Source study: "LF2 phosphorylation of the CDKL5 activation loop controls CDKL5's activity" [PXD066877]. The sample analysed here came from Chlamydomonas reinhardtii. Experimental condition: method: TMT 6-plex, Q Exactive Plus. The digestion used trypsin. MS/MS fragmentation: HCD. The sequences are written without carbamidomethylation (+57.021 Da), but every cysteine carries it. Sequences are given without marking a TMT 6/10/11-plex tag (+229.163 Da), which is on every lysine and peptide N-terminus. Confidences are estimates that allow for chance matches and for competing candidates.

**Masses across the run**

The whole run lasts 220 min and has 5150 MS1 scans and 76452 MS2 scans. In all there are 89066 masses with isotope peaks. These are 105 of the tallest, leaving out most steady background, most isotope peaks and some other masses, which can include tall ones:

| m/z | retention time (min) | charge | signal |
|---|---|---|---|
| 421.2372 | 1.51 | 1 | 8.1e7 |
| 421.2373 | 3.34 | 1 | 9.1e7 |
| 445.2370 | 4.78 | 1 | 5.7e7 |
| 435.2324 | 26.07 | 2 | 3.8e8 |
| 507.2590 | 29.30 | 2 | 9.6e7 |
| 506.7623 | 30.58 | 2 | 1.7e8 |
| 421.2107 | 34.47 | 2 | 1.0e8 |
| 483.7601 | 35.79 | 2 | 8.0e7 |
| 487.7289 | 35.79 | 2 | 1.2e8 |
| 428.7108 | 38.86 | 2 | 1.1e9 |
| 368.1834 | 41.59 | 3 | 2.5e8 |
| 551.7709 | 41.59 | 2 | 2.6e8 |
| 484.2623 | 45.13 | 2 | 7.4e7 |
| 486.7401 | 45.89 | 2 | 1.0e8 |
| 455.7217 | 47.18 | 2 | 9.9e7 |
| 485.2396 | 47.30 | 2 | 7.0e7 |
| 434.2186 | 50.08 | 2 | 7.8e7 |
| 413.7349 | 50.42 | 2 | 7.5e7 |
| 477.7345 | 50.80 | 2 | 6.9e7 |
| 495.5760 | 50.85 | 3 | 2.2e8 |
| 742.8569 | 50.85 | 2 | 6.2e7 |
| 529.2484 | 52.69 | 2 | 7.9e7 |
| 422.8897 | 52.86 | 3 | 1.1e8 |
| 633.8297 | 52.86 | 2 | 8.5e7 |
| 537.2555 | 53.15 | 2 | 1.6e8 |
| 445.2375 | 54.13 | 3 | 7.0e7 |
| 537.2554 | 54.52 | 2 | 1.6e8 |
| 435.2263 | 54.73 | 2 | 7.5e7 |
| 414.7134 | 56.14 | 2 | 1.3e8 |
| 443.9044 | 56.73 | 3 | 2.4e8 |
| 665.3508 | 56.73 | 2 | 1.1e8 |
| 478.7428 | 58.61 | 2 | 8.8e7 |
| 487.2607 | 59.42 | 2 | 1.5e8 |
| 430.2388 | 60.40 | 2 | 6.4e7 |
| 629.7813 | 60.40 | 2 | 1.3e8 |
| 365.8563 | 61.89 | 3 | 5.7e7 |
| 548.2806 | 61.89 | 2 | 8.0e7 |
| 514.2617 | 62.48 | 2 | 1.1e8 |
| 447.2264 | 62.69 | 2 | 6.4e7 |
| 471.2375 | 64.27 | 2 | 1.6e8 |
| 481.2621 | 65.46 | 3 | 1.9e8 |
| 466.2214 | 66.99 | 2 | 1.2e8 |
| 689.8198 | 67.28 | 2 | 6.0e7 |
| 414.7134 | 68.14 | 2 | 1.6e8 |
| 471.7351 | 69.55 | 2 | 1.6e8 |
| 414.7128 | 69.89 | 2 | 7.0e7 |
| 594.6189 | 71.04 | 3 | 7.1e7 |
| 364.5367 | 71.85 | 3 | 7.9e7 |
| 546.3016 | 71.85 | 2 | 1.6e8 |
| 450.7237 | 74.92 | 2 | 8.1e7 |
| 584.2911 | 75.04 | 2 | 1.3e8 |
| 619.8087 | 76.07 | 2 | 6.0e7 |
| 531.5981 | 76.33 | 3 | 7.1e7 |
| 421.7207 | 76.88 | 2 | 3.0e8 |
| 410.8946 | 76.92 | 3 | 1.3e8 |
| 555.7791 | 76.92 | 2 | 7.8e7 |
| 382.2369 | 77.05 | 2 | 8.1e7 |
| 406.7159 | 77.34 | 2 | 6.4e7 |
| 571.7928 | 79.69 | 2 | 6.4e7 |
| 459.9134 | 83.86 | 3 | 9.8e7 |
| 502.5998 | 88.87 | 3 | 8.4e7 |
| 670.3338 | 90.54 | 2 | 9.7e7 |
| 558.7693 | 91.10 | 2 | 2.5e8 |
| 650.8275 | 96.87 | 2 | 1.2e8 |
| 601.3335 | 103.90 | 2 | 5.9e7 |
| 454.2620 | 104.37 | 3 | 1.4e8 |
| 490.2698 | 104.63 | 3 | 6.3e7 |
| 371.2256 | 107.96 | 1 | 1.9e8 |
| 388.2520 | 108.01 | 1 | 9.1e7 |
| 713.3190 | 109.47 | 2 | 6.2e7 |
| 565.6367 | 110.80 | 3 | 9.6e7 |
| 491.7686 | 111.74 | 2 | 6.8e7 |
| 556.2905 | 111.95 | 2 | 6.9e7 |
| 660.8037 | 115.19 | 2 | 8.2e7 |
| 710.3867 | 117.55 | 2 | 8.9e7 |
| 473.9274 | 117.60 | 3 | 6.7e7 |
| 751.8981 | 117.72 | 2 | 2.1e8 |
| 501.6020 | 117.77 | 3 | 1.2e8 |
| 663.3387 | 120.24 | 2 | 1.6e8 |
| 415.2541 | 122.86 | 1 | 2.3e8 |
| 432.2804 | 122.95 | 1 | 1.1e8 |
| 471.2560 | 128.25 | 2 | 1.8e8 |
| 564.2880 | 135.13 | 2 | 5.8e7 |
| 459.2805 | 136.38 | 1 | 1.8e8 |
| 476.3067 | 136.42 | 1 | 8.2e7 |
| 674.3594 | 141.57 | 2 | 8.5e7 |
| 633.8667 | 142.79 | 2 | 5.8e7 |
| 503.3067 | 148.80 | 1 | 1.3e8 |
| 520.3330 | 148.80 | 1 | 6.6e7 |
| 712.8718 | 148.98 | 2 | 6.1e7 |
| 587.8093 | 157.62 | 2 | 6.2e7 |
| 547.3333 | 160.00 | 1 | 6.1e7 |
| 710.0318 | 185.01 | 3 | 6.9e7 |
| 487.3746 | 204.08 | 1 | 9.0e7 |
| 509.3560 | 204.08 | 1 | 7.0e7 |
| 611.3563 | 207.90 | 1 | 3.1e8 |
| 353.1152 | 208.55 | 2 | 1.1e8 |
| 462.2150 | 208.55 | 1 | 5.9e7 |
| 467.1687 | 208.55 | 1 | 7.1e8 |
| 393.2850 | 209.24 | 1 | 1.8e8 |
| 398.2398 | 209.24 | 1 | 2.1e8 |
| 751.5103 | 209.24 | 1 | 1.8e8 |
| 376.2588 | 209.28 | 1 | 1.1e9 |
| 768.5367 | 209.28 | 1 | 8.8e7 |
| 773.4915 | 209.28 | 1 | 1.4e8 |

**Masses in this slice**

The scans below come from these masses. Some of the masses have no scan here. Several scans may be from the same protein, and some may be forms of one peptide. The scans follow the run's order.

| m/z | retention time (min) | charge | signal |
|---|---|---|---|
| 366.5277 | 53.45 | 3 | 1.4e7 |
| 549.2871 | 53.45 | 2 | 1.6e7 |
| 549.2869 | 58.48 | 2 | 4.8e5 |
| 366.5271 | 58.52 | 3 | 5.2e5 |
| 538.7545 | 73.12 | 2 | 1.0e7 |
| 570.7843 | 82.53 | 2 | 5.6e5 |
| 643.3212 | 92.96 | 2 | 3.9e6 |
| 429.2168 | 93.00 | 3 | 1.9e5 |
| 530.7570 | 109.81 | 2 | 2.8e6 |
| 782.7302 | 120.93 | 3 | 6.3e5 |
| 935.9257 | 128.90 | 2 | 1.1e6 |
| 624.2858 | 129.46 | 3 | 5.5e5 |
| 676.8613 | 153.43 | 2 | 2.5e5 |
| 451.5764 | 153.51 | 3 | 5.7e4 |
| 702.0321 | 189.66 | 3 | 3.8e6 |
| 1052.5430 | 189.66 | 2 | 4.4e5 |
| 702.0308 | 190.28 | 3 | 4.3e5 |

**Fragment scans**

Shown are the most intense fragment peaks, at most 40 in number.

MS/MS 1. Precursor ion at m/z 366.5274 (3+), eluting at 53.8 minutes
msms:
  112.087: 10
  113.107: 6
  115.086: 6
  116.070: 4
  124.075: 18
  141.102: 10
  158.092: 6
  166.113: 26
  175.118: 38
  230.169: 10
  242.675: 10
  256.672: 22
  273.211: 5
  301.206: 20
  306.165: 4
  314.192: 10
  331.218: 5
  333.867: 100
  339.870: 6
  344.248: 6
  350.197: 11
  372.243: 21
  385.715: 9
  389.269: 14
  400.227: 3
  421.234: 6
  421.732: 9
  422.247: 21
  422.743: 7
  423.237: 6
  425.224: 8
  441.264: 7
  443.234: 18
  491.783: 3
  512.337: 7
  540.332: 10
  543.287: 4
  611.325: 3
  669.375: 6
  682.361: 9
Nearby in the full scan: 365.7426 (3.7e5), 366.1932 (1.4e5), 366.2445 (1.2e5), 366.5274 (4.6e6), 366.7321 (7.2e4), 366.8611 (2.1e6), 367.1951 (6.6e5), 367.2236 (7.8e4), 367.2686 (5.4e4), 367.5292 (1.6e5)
Marked peaks:
175.118	y(1) +R
331.218	y(2) +R
166.113	y(2) 2+
301.206	b(1) +A
372.243	b(2) +A
158.092	y(1)-NH3
314.192	y(2)-NH3
443.234	y(3)-NH3
350.197	y(6)-H3PO4 2+
441.264	b(3)-H3PO4
540.332	b(4)-H3PO4
669.375	b(5)-H3PO4
273.211	a(1)
344.248	a(2)
333.867	prec-H3PO4 3+
112.087	imm R-NH3
230.169	tag ion
Likeliest peptide: AAS[Phospho]VERR, 0.99

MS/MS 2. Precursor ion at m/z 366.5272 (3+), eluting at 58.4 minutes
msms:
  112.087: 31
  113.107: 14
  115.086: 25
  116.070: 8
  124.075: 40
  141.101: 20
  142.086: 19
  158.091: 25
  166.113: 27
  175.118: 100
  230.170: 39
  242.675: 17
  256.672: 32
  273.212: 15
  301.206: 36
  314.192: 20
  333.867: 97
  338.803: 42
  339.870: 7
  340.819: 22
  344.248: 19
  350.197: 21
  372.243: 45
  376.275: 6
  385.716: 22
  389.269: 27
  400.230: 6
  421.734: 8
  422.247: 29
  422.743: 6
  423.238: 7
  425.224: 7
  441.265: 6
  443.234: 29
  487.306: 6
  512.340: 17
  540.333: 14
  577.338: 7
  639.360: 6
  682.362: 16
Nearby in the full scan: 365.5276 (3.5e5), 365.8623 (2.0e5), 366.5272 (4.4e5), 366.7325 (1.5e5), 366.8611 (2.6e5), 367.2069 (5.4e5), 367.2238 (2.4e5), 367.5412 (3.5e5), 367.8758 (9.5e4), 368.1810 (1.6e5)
The same precursor as scan 1, but 5 min later. Recurring here: scan 1's b(1), b(2), y(1) and y(2) 2+.
Marked peaks:
175.118	y(1) +R
166.113	y(2) 2+ +R
301.206	b(1) +A
372.243	b(2) +A
158.091	y(1)-NH3
314.192	y(2)-NH3
443.234	y(3)-NH3
350.197	y(6)-H3PO4 2+
441.265	b(3)-H3PO4
540.333	b(4)-H3PO4
273.212	a(1)
344.248	a(2)
333.867	prec-H3PO4 3+
112.087	imm R-NH3
230.170	tag ion
Likeliest peptide: AAS[Phospho]VERR, 0.99

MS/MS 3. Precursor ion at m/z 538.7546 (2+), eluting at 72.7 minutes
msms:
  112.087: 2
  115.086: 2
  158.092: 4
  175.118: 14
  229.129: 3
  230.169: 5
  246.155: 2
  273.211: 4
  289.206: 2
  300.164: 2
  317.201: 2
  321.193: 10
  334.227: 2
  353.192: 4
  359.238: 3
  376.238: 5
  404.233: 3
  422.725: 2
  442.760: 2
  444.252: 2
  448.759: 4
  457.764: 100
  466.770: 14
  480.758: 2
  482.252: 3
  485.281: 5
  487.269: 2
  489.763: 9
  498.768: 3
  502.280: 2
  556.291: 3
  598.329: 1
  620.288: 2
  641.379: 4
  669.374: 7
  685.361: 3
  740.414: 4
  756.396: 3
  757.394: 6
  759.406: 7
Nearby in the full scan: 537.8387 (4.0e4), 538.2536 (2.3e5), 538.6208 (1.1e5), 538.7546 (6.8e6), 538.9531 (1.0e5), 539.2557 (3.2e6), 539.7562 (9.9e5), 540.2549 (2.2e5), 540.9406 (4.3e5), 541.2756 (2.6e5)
Marked peaks:
175.118	y(1) +R
246.155	y(2) +A
359.238	y(3) +L
317.201	b(1) +S
404.233	b(2) +S
158.092	y(1)-NH3
229.129	y(2)-NH3
487.269	b(3)-CH4SO
620.288	b(4)-H3PO4
289.206	a(1)
376.238	a(2)
489.763	prec-H3PO4 2+
112.087	imm R-NH3
230.169	tag ion
Likeliest peptide: SSM[Oxidation]S[Phospho]LAR, 0.90; else SS[Phospho]M[Oxidation]SLAR, 0.05
Same sequence; the site is what is uncertain.

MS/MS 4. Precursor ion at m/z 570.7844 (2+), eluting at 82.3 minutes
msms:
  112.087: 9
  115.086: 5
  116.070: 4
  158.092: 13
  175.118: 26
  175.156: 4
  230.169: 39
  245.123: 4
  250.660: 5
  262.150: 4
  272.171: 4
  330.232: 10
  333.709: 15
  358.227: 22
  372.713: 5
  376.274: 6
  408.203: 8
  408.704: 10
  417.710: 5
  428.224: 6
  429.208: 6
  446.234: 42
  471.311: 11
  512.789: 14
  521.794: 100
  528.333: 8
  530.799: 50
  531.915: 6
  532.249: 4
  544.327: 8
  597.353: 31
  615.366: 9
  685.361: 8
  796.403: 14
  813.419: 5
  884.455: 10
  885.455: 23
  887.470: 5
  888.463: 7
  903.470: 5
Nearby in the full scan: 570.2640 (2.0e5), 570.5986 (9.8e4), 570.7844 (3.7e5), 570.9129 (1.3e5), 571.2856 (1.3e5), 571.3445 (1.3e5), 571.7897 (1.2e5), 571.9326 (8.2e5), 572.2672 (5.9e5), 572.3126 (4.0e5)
Marked peaks:
175.118	y(1) +R
262.150	y(2) +S
446.234	y(4) +PS
358.227	b(1) +Q
471.311	b(2) +L
528.333	b(3) +G
158.092	y(1)-NH3
245.123	y(2)-NH3
428.224	y(4)-H2O
429.208	y(4)-NH3
685.361	y(7)-H3PO4
597.353	b(4)-H3PO4
330.232	a(1)
521.794	prec-H3PO4 2+
112.087	imm R-NH3
230.169	tag ion
Likeliest peptide: QLGS[Phospho]PSSR, 0.95

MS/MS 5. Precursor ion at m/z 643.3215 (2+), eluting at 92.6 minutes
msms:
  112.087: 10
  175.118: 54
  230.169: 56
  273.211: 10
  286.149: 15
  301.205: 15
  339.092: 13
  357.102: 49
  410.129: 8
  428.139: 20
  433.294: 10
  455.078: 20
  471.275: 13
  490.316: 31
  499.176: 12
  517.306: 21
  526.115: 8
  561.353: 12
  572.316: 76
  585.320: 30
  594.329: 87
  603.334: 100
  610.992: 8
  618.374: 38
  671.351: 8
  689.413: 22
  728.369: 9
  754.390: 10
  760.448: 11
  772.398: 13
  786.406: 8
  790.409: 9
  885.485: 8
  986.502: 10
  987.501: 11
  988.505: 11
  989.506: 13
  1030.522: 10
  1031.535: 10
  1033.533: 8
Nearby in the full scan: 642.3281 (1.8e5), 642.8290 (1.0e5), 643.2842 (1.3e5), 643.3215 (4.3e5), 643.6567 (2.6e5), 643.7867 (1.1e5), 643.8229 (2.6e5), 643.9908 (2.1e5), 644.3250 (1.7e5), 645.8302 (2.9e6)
Marked peaks:
175.118	y(1) +R
517.306	y(4) +TIQ
301.205	b(1) +A
286.149	y(2)-NH3
786.406	y(7)-H3PO4
471.275	b(3)-H3PO4
671.351	b(5)-H3PO4
772.398	b(6)-H3PO4
885.485	b(7)-H3PO4
273.211	a(1)
594.329	prec-H3PO4 2+
112.087	imm R-NH3
230.169	tag ion
Likeliest peptide: ATS[Phospho]AETIQR, 0.90; else AT[Phospho]SAETIQR, 0.10
Same sequence; the site is what is uncertain.

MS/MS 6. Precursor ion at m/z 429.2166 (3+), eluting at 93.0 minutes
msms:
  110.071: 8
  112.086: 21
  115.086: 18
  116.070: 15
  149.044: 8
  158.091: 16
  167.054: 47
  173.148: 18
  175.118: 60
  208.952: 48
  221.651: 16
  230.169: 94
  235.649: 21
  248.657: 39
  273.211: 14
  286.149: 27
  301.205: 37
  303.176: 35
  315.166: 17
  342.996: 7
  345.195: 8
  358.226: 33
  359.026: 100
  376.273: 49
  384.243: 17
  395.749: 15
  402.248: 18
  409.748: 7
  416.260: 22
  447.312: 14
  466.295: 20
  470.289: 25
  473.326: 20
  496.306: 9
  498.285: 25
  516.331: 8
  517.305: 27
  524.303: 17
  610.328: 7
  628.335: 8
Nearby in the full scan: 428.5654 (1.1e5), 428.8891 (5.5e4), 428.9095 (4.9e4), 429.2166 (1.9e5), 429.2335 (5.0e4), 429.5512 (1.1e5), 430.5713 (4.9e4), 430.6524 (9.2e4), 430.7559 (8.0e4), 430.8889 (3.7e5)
The same neutral mass as scan 5, at another charge and at about the same time. The peaks in common include that scan's b(1), y(1) and y(4).
Marked peaks:
175.118	y(1) +R
303.176	y(2) +Q
416.260	y(3) +I
517.305	y(4) +T
301.205	b(1) +A
402.248	b(2) +T
158.091	y(1)-NH3
286.149	y(2)-NH3
628.335	y(5)-H2O
315.166	y(5)-NH3 2+
384.243	b(2)-H2O
273.211	a(1)
112.086	imm R-NH3
230.169	tag ion
Likeliest peptide: ATS[Phospho]AETIQR, 0.90; else AT[Phospho]SAETIQR, 0.05
Same sequence; the site is what is uncertain.

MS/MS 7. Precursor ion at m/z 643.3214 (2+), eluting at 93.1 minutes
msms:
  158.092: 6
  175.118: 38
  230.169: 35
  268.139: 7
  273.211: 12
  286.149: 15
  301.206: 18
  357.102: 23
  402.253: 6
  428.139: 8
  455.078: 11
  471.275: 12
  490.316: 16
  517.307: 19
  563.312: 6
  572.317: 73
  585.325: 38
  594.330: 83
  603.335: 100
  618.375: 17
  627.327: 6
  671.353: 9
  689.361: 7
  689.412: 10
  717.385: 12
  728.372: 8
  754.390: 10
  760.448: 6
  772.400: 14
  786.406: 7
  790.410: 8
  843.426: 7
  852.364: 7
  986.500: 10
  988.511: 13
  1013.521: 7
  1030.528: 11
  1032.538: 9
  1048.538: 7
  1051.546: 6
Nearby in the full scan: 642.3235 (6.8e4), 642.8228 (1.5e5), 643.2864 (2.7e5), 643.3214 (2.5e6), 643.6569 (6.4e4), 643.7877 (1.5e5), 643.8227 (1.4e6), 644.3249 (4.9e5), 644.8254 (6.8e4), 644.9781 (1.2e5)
Same precursor as scan 5. Recurring here: that scan's b(1), y(1) and y(4).
Marked peaks:
175.118	y(1) +R
517.307	y(4) +TIQ
717.385	y(6) +AE
301.206	b(1) +A
402.253	b(2) +T
158.092	y(1)-NH3
286.149	y(2)-NH3
786.406	y(7)-H3PO4
471.275	b(3)-H3PO4
671.353	b(5)-H3PO4
772.400	b(6)-H3PO4
852.364	b(6)-H2O
273.211	a(1)
594.330	prec-H3PO4 2+
230.169	tag ion
Likeliest peptide: ATS[Phospho]AETIQR, 0.99

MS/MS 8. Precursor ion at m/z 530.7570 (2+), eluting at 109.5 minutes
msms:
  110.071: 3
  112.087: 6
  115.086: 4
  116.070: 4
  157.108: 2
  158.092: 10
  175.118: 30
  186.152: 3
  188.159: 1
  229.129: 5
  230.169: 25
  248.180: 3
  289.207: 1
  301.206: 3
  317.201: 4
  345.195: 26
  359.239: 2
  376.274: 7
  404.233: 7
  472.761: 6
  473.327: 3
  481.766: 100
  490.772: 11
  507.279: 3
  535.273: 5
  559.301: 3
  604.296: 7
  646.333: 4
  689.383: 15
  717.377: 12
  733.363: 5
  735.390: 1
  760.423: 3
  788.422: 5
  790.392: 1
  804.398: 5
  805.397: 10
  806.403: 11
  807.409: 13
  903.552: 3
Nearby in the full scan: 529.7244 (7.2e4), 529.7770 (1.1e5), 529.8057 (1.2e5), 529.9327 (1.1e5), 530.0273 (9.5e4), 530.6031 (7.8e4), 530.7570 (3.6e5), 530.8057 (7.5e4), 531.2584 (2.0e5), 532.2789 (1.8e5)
Compared with scan 3, the neutral mass is about 16.00 Da lighter. Shared peaks include scan 3's b(1), b(2), y(1) and y(3).
Marked peaks:
175.118	y(1) +R
359.239	y(3) +LA
317.201	b(1) +S
404.233	b(2) +S
535.273	b(3) +M
157.108	y(1)-H2O
158.092	y(1)-NH3
229.129	y(2)-NH3
559.301	y(5)-H3PO4
646.333	y(6)-H3PO4
604.296	b(4)-H3PO4
717.377	b(5)-H3PO4
788.422	b(6)-H3PO4
289.207	a(1)
507.279	a(3)
481.766	prec-H3PO4 2+
112.087	imm R-NH3
230.169	tag ion
Likeliest peptide: SSMS[Phospho]LAR, 0.99

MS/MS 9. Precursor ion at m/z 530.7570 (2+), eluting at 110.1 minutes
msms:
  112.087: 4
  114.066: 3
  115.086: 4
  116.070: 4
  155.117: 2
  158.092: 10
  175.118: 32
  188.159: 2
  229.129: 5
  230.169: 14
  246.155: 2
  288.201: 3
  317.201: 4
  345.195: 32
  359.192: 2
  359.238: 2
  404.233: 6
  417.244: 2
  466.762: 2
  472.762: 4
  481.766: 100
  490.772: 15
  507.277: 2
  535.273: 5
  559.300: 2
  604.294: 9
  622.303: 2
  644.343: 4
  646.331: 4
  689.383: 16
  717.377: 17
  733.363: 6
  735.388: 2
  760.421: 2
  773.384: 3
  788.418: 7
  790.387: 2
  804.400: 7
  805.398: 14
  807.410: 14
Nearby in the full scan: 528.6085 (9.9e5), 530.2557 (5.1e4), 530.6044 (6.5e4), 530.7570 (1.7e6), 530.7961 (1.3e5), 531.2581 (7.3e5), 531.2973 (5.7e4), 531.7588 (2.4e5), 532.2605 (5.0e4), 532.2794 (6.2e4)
The same precursor as scan 8. Shared peaks include that scan's b(1), b(2), b(3), y(1) and y(3).
Marked peaks:
175.118	y(1) +R
246.155	y(2) +A
359.238	y(3) +L
317.201	b(1) +S
404.233	b(2) +S
535.273	b(3) +M
158.092	y(1)-NH3
229.129	y(2)-NH3
559.300	y(5)-H3PO4
646.331	y(6)-H3PO4
604.294	b(4)-H3PO4
717.377	b(5)-H3PO4
788.418	b(6)-H3PO4
507.277	a(3)
481.766	prec-H3PO4 2+
112.087	imm R-NH3
230.169	tag ion
Likeliest peptide: SSMS[Phospho]LAR, 0.99

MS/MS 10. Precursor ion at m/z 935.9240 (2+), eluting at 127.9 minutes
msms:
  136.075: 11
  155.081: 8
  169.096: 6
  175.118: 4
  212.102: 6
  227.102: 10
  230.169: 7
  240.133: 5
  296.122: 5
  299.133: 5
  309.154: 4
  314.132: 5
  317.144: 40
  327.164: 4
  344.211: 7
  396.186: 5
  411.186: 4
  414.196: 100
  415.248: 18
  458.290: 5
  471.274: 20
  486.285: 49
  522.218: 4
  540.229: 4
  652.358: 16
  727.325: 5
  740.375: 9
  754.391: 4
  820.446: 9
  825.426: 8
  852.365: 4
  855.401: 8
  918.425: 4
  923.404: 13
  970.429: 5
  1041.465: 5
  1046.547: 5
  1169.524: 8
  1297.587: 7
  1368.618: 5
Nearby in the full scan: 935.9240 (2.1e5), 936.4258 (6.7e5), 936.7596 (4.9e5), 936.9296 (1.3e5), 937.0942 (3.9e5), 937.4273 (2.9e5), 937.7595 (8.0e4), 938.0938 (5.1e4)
Marked peaks:
317.144	y(4)
414.196	y(5) +P
727.325	y(8) +PSE
344.211	b(1) +N
415.248	b(2) +A
486.285	b(3) +A
918.425	b(7)
299.133	y(4)-H2O
396.186	y(5)-H2O
652.358	b(5)-H3PO4
820.446	b(7)-H3PO4
1046.547	b(9)-H3PO4
458.290	a(3)
155.081	internal-PG
169.096	internal-AP
212.102	internal-PGG
227.102	internal-PE
240.133	internal-AAP
296.122	internal-EPS-H2O
309.154	internal-PPGG
314.132	internal-EPS
411.186	internal-PEPS
540.229	internal-PEPSE
230.169	tag ion
Likeliest peptide: NAAPS[Phospho]PAPEPSEPPGGS, 0.99

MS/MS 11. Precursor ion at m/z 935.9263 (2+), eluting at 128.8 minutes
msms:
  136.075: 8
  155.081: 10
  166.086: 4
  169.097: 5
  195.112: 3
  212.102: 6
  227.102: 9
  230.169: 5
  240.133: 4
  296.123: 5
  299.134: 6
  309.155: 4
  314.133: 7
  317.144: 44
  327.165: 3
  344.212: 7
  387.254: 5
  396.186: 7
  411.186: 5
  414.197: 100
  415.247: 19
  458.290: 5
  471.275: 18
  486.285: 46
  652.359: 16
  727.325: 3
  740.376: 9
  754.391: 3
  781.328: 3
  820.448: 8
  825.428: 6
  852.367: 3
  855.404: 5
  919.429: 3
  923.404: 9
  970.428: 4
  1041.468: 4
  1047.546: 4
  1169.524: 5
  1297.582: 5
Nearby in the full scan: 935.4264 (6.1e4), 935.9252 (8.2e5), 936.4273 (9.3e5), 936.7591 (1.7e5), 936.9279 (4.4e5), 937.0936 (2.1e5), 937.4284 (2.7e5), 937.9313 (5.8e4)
Same precursor as scan 10. The peaks in common include scan 10's b(1), b(2), b(3), y(4), y(5) and y(8).
Marked peaks:
317.144	y(4)
414.197	y(5) +P
727.325	y(8) +PSE
344.212	b(1) +N
415.247	b(2) +A
486.285	b(3) +A
299.134	y(4)-H2O
396.186	y(5)-H2O
652.359	b(5)-H3PO4
820.448	b(7)-H3PO4
387.254	a(2)
458.290	a(3)
155.081	internal-PG
169.097	internal-AP
195.112	internal-PP
212.102	internal-PGG
227.102	internal-PE
240.133	internal-AAP
296.123	internal-EPS-H2O
309.155	internal-PPGG
314.133	internal-EPS
411.186	internal-PEPS
230.169	tag ion
Likeliest peptide: NAAPS[Phospho]PAPEPSEPPGGS, 0.95

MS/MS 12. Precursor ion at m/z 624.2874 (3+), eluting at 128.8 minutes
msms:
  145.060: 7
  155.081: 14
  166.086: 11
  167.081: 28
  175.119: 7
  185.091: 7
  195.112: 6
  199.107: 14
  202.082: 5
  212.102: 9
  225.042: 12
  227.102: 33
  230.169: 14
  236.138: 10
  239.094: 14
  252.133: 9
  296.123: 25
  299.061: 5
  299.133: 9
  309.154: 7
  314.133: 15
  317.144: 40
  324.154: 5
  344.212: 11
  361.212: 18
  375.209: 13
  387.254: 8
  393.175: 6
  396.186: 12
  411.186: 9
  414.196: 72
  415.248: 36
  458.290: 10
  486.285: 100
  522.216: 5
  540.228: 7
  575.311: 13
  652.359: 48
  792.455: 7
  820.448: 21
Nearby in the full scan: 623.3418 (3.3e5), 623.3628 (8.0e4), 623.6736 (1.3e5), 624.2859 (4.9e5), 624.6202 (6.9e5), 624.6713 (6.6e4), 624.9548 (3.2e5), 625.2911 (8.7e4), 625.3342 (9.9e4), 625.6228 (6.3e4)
The same neutral mass as scan 11, in a different charge state and at about the same time. The peaks in common include scan 11's b(1), b(2), b(3), y(4) and y(5).
Marked peaks:
317.144	y(4)
414.196	y(5) +P
344.212	b(1) +N
415.248	b(2) +A
486.285	b(3) +A
145.060	y(2)-H2O
202.082	y(3)-H2O
299.133	y(4)-H2O
396.186	y(5)-H2O
652.359	b(5)-H3PO4
820.448	b(7)-H3PO4
387.254	a(2)
458.290	a(3)
155.081	internal-PG
167.081	internal-PS-H2O
185.091	internal-PS
195.112	internal-PP
199.107	internal-PE-CO
212.102	internal-PGG
227.102	internal-PE
252.133	internal-PPG
296.123	internal-EPS-H2O
309.154	internal-PPGG
314.133	internal-EPS
324.154	internal-PEP
411.186	internal-PEPS
540.228	internal-PEPSE
230.169	tag ion
Likeliest peptide: NAAPS[Phospho]PAPEPSEPPGGS, 0.90

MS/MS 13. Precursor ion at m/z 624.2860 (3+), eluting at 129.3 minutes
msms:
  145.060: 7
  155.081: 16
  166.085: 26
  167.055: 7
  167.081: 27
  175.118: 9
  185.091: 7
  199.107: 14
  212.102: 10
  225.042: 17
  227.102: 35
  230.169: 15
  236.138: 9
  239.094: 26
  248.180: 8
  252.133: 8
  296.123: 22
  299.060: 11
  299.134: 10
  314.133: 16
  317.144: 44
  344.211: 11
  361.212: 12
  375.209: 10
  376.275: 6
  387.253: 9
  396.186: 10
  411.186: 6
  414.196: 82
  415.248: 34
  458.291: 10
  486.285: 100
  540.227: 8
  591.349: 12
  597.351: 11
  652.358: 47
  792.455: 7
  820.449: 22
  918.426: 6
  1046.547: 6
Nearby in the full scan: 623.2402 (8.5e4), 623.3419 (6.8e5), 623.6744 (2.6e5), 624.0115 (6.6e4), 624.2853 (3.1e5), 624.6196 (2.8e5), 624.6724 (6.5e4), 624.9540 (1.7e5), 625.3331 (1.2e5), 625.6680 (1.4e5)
The same neutral mass as scan 11, in a different charge state. Recurring here: scan 11's b(1), b(2), b(3), y(4) and y(5).
Marked peaks:
317.144	y(4)
414.196	y(5) +P
344.211	b(1) +N
415.248	b(2) +A
486.285	b(3) +A
918.426	b(7)
145.060	y(2)-H2O
299.134	y(4)-H2O
396.186	y(5)-H2O
652.358	b(5)-H3PO4
820.449	b(7)-H3PO4
1046.547	b(9)-H3PO4
387.253	a(2)
458.291	a(3)
155.081	internal-PG
167.081	internal-PS-H2O
185.091	internal-PS
199.107	internal-PE-CO
212.102	internal-PGG
227.102	internal-PE
252.133	internal-PPG
296.123	internal-EPS-H2O
314.133	internal-EPS
411.186	internal-PEPS
540.227	internal-PEPSE
230.169	tag ion
Likeliest peptide: NAAPS[Phospho]PAPEPSEPPGGS, 0.99

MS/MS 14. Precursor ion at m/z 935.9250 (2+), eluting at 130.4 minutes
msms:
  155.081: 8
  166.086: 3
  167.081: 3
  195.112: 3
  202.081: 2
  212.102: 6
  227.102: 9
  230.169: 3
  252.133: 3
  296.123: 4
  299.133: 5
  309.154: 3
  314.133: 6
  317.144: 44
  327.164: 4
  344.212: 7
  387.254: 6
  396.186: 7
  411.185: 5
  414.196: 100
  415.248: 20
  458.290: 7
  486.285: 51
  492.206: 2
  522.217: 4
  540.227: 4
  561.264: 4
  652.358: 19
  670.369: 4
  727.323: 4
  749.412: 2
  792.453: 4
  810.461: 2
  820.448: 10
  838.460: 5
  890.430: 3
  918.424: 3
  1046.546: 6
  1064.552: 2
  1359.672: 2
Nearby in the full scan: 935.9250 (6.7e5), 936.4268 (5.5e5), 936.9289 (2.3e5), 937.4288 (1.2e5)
The same neutral mass as scan 13, at another charge. A modification may sit on another residue here, which would move the fragments between the two sites. The peaks in common include scan 13's b(1), b(2), b(3), y(4) and y(5).
Marked peaks:
317.144	y(4)
414.196	y(5) +P
344.212	b(1) +N
415.248	b(2) +A
486.285	b(3) +A
670.369	b(5) +PS
838.460	b(7) +PA
1064.552	b(9) +PE
202.081	y(3)-H2O
299.133	y(4)-H2O
396.186	y(5)-H2O
652.358	b(5)-H2O
749.412	b(6)-H2O
820.448	b(7)-H2O
1046.546	b(9)-H2O
1359.672	b(12)-H3PO4
387.254	a(2)
458.290	a(3)
810.461	a(7)
155.081	internal-PG
195.112	internal-PP
212.102	internal-PGG
227.102	internal-PE
252.133	internal-PPG
309.154	internal-PPGG
327.164	internal-AAPS
230.169	tag ion
Likeliest peptide: NAAPSPAPEPS[Phospho]EPPGGS, 0.85; else NAAPS[Phospho]PAPEPSEPPGGS, 0.10
Same sequence; the site is what is uncertain.

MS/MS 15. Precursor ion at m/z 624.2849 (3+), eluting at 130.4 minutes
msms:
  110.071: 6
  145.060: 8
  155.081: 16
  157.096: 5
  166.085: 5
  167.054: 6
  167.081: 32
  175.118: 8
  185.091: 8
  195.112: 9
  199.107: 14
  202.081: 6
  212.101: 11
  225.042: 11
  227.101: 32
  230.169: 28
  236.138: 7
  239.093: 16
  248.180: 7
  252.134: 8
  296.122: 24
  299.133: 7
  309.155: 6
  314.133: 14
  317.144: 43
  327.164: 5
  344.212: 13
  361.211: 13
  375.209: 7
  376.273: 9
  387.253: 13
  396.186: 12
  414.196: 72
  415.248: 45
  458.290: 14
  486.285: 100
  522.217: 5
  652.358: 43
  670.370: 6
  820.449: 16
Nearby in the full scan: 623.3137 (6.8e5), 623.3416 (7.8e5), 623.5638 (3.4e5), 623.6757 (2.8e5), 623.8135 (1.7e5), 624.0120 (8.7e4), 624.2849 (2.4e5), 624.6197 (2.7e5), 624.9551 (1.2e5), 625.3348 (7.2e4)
Same neutral mass as scan 10, at another charge, but 2 min later. Shared peaks include scan 10's b(1), b(2), b(3), y(4) and y(5).
Marked peaks:
317.144	y(4)
414.196	y(5) +P
344.212	b(1) +N
415.248	b(2) +A
486.285	b(3) +A
145.060	y(2)-H2O
202.081	y(3)-H2O
299.133	y(4)-H2O
396.186	y(5)-H2O
652.358	b(5)-H3PO4
820.449	b(7)-H3PO4
387.253	a(2)
458.290	a(3)
155.081	internal-PG
157.096	internal-PS-CO
167.081	internal-PS-H2O
185.091	internal-PS
195.112	internal-PP
199.107	internal-PE-CO
212.101	internal-PGG
227.101	internal-PE
252.134	internal-PPG
296.122	internal-EPS-H2O
309.155	internal-PPGG
314.133	internal-EPS
230.169	tag ion
Likeliest peptide: NAAPS[Phospho]PAPEPSEPPGGS, 0.80; else NAAPSPAPEPS[Phospho]EPPGGS, 0.10
Same sequence; the site is what is uncertain.

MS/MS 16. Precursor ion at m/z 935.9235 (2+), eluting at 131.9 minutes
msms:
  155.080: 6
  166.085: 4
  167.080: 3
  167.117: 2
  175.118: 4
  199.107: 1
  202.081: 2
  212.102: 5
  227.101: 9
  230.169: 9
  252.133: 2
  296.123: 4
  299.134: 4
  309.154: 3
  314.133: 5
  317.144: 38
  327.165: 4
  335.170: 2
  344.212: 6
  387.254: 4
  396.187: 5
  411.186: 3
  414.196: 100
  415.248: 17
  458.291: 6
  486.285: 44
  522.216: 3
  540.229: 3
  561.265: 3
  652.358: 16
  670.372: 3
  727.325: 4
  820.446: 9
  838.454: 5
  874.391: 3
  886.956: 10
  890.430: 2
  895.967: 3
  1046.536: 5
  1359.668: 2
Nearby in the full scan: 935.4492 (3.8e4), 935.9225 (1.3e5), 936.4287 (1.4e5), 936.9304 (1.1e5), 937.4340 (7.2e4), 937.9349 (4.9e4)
The same precursor as scan 10, but 4 min later. A modification may sit on another residue here, which would move the fragments between the two sites. The peaks in common include scan 10's b(1), b(2), b(3), y(4) and y(5).
Marked peaks:
317.144	y(4)
414.196	y(5) +P
344.212	b(1) +N
415.248	b(2) +A
486.285	b(3) +A
670.372	b(5) +PS
838.454	b(7) +PA
202.081	y(3)-H2O
299.134	y(4)-H2O
396.187	y(5)-H2O
652.358	b(5)-H2O
820.446	b(7)-H2O
1046.536	b(9)-H2O
1359.668	b(12)-H3PO4
387.254	a(2)
458.291	a(3)
155.080	internal-PG
199.107	internal-PE-CO
212.102	internal-PGG
227.101	internal-PE
252.133	internal-PPG
309.154	internal-PPGG
327.165	internal-AAPS
230.169	tag ion
Likeliest peptide: NAAPSPAPEPS[Phospho]EPPGGS, 0.70; else NAAPS[Phospho]PAPEPSEPPGGS, 0.20
Same sequence; the site is what is uncertain.

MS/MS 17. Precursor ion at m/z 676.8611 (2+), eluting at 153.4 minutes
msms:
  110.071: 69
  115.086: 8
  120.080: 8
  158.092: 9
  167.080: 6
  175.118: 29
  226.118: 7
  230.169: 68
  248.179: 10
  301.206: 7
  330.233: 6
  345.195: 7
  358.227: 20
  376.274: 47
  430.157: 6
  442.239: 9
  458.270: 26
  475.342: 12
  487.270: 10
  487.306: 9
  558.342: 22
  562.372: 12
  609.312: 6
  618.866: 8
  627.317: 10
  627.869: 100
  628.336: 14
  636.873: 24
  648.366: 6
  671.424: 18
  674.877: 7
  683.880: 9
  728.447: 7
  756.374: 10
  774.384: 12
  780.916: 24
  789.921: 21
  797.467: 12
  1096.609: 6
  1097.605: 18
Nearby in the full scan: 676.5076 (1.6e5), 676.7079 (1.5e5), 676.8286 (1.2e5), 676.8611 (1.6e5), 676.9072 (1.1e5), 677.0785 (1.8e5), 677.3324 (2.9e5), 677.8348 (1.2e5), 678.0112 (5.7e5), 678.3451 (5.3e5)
Marked peaks:
175.118	y(1) +R
458.270	y(4) +PSV
487.306	b(3) +GSL
558.342	b(4) +A
671.424	b(5) +L
728.447	b(6) +G
158.092	y(1)-NH3
797.467	b(7)-H3PO4
627.869	prec-H3PO4 2+
230.169	tag ion
Likeliest peptide: GSLALGS[Phospho]PSVR, 0.99

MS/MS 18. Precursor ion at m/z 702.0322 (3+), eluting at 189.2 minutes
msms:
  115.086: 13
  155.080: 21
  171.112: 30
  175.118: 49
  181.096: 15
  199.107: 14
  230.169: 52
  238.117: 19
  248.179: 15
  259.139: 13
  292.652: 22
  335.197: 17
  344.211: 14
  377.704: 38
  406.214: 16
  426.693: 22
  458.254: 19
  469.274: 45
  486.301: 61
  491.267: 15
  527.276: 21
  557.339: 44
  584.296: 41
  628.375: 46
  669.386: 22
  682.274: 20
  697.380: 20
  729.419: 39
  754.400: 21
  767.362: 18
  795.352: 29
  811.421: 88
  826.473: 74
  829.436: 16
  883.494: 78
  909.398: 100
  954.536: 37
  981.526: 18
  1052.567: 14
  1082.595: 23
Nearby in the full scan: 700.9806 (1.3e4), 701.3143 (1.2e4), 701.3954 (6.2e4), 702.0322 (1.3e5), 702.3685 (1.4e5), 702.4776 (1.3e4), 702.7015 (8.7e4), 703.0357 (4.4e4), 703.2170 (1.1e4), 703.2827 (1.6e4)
Marked peaks:
175.118	y(1) +R
486.301	y(4) +PLT
557.339	y(5) +A
628.375	y(6) +A
729.419	y(7) +T
826.473	y(8) +P
883.494	y(9) +G
954.536	y(10) +A
1082.595	y(12) +GA
344.211	b(1) +N
458.254	b(2) +N
682.274	b(4) +S[Phospho]G
795.352	b(5) +L
909.398	b(7) +GG
259.139	y(2)-NH3
469.274	y(4)-NH3
527.276	b(3)-H3PO4
584.296	b(4)-H3PO4
697.380	b(5)-H3PO4
754.400	b(6)-H3PO4
811.421	b(7)-H3PO4
981.526	b(9)-H3PO4
1052.567	b(10)-H3PO4
767.362	a(5)
155.080	internal-GP
171.112	internal-GL
181.096	internal-PT-H2O
199.107	internal-PT
230.169	tag ion
Likeliest peptide: NNS[Phospho]GLGGLGAAGPTAAPLTR, 0.99

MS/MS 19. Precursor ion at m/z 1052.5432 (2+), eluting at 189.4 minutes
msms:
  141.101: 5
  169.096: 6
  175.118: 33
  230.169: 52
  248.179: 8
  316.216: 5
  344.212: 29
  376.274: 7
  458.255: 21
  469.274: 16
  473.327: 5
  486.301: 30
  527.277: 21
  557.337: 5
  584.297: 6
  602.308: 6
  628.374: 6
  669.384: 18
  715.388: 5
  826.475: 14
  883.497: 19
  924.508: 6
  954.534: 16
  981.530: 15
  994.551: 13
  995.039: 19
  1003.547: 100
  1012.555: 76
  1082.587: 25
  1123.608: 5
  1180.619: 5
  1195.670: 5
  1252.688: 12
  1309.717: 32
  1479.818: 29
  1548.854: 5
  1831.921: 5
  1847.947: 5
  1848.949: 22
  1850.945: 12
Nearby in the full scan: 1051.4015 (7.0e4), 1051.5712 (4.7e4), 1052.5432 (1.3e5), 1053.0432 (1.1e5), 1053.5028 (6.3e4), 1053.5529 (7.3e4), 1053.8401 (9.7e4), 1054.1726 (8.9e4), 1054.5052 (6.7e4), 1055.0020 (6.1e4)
Same neutral mass as scan 18, at another charge and at about the same time. Shared peaks include scan 18's y(1), y(4), y(5), y(6), y(8), y(9), y(10) and y(12).
Marked peaks:
175.118	y(1) +R
486.301	y(4) +PLT
557.337	y(5) +A
628.374	y(6) +A
826.475	y(8) +PT
883.497	y(9) +G
954.534	y(10) +A
1082.587	y(12) +GA
1195.670	y(13) +L
1252.688	y(14) +G
1309.717	y(15) +G
1479.818	y(17) +GL
344.212	b(1) +N
458.255	b(2) +N
469.274	y(4)-NH3
1548.854	y(18)-H3PO4
527.277	b(3)-H3PO4
584.297	b(4)-H3PO4
924.508	b(8)-H3PO4
981.530	b(9)-H3PO4
1123.608	b(11)-H3PO4
1180.619	b(12)-H3PO4
316.216	a(1)
1003.547	prec-H3PO4 2+
141.101	internal-AP-CO
169.096	internal-AP
230.169	tag ion
Likeliest peptide: NNS[Phospho]GLGGLGAAGPTAAPLTR, 0.99

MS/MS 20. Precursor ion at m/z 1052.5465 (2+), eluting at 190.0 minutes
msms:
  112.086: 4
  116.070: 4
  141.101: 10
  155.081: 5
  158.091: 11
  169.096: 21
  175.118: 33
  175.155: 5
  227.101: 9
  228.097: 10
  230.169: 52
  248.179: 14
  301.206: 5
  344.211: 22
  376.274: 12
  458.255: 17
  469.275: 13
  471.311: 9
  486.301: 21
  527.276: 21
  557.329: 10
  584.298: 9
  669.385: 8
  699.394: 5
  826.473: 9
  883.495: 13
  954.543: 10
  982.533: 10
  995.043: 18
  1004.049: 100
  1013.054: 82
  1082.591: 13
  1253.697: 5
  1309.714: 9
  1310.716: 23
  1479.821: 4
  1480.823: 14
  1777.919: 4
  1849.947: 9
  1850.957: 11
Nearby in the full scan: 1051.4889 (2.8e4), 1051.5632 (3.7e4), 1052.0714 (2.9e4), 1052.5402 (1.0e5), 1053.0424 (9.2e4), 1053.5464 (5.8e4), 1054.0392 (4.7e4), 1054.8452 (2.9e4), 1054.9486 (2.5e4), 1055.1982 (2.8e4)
Same neutral mass as scan 18, in a different charge state. The peaks in common include that scan's b(1), b(2), y(1), y(4), y(8), y(9) and y(12).
Marked peaks:
175.118	y(1) +R
486.301	y(4) +PLT
826.473	y(8)
883.495	y(9) +G
1082.591	y(12) +GAA
1309.714	y(15) +GGL
1479.821	y(17) +GL
344.211	b(1) +N
458.255	b(2) +N
158.091	y(1)-NH3
469.275	y(4)-NH3
527.276	b(3)-H3PO4
584.298	b(4)-H3PO4
112.086	imm R-NH3
230.169	tag ion
Likeliest peptide: NNS[Phospho]GLGGLGAAGPTAAPLTR, 0.99

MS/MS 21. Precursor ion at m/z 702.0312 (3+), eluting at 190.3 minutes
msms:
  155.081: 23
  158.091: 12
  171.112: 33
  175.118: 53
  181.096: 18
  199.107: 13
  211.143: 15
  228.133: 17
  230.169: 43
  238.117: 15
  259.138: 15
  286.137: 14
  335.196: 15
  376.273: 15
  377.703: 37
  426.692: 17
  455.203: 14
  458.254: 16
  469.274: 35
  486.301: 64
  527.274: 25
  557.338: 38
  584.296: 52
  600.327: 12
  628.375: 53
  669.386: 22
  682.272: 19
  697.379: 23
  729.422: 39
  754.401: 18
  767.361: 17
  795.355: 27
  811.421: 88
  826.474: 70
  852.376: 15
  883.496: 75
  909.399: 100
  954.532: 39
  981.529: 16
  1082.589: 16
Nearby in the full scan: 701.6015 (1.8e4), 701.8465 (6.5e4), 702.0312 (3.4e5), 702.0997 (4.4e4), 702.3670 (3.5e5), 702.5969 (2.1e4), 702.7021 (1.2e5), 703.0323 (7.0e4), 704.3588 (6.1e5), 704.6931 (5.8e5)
Same neutral mass as scan 19, at another charge. The peaks in common include that scan's y(1), y(4), y(5), y(6), y(8), y(9), y(10) and y(12).
Marked peaks:
175.118	y(1) +R
486.301	y(4) +PLT
557.338	y(5) +A
628.375	y(6) +A
729.422	y(7) +T
826.474	y(8) +P
883.496	y(9) +G
954.532	y(10) +A
1082.589	y(12) +GA
458.254	b(2) +NN
682.272	b(4) +S[Phospho]G
795.355	b(5) +L
852.376	b(6) +G
909.399	b(7) +G
158.091	y(1)-NH3
259.138	y(2)-NH3
469.274	y(4)-NH3
527.274	b(3)-H3PO4
584.296	b(4)-H3PO4
697.379	b(5)-H3PO4
754.401	b(6)-H3PO4
811.421	b(7)-H3PO4
981.529	b(9)-H3PO4
767.361	a(5)
155.081	internal-GP
171.112	internal-GL
181.096	internal-PT-H2O
199.107	internal-PT
211.143	internal-PL
228.133	internal-GLG
230.169	tag ion
Likeliest peptide: NNS[Phospho]GLGGLGAAGPTAAPLTR, 0.99

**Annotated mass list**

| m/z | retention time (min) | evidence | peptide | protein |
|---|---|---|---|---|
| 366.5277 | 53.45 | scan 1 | AAS[Phospho]VERR | CFAP99 |
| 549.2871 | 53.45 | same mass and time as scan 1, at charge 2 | AAS[Phospho]VERR | CFAP99 |
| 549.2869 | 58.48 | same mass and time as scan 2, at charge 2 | AAS[Phospho]VERR | CFAP99 |
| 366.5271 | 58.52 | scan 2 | AAS[Phospho]VERR | CFAP99 |
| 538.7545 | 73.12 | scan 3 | SSM[Oxidation]S[Phospho]LAR (site uncertain) | Uncharacterized protein (A0A2K3CXT5) |
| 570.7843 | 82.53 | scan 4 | QLGS[Phospho]PSSR | Uncharacterized protein (A0A2K3DUF3) |
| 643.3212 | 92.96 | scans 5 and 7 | ATS[Phospho]AETIQR | CFAP99 |
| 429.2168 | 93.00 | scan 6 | ATS[Phospho]AETIQR (site uncertain) | CFAP99 |
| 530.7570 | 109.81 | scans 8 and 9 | SSMS[Phospho]LAR | Uncharacterized protein (A0A2K3CXT5) |
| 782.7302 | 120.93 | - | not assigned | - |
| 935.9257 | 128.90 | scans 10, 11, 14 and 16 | NAAPS[Phospho]PAPEPSEPPGGS | Uncharacterized protein (A0A2K3CXT5) |
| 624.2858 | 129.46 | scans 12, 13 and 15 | NAAPS[Phospho]PAPEPSEPPGGS | Uncharacterized protein (A0A2K3CXT5) |
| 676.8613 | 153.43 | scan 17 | GSLALGS[Phospho]PSVR | Uncharacterized protein (A0A2K3DUF3) |
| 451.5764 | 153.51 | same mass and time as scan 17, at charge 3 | GSLALGS[Phospho]PSVR | Uncharacterized protein (A0A2K3DUF3) |
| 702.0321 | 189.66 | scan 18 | NNS[Phospho]GLGGLGAAGPTAAPLTR | Uncharacterized protein (A0A2K3CXT5) |
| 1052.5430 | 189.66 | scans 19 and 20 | NNS[Phospho]GLGGLGAAGPTAAPLTR | Uncharacterized protein (A0A2K3CXT5) |
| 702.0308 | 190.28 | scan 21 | NNS[Phospho]GLGGLGAAGPTAAPLTR | Uncharacterized protein (A0A2K3CXT5) |

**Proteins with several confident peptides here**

- Scans 1, 2, 5, 6 and 7: 2 peptides of Cilia- and flagella-associated protein 99 (CFAP99, A8IUG5). These scans cover residues 395-401 and 603-611 of its 795 residues.
- Scans 3, 8, 9, 10, 11, 12, 13, 14, 15, 16, 18, 19, 20 and 21: 3 peptides of Uncharacterized protein (CHLRE_14g618300v5, A0A2K3CXT5). These scans cover residues 322-348 and 438-454 of its 454 residues.
- Scans 4 and 17: 2 peptides of Uncharacterized protein (CHLRE_04g223550v5, A0A2K3DUF3). These scans cover residues 731-741 and 803-810 of its 1784 residues.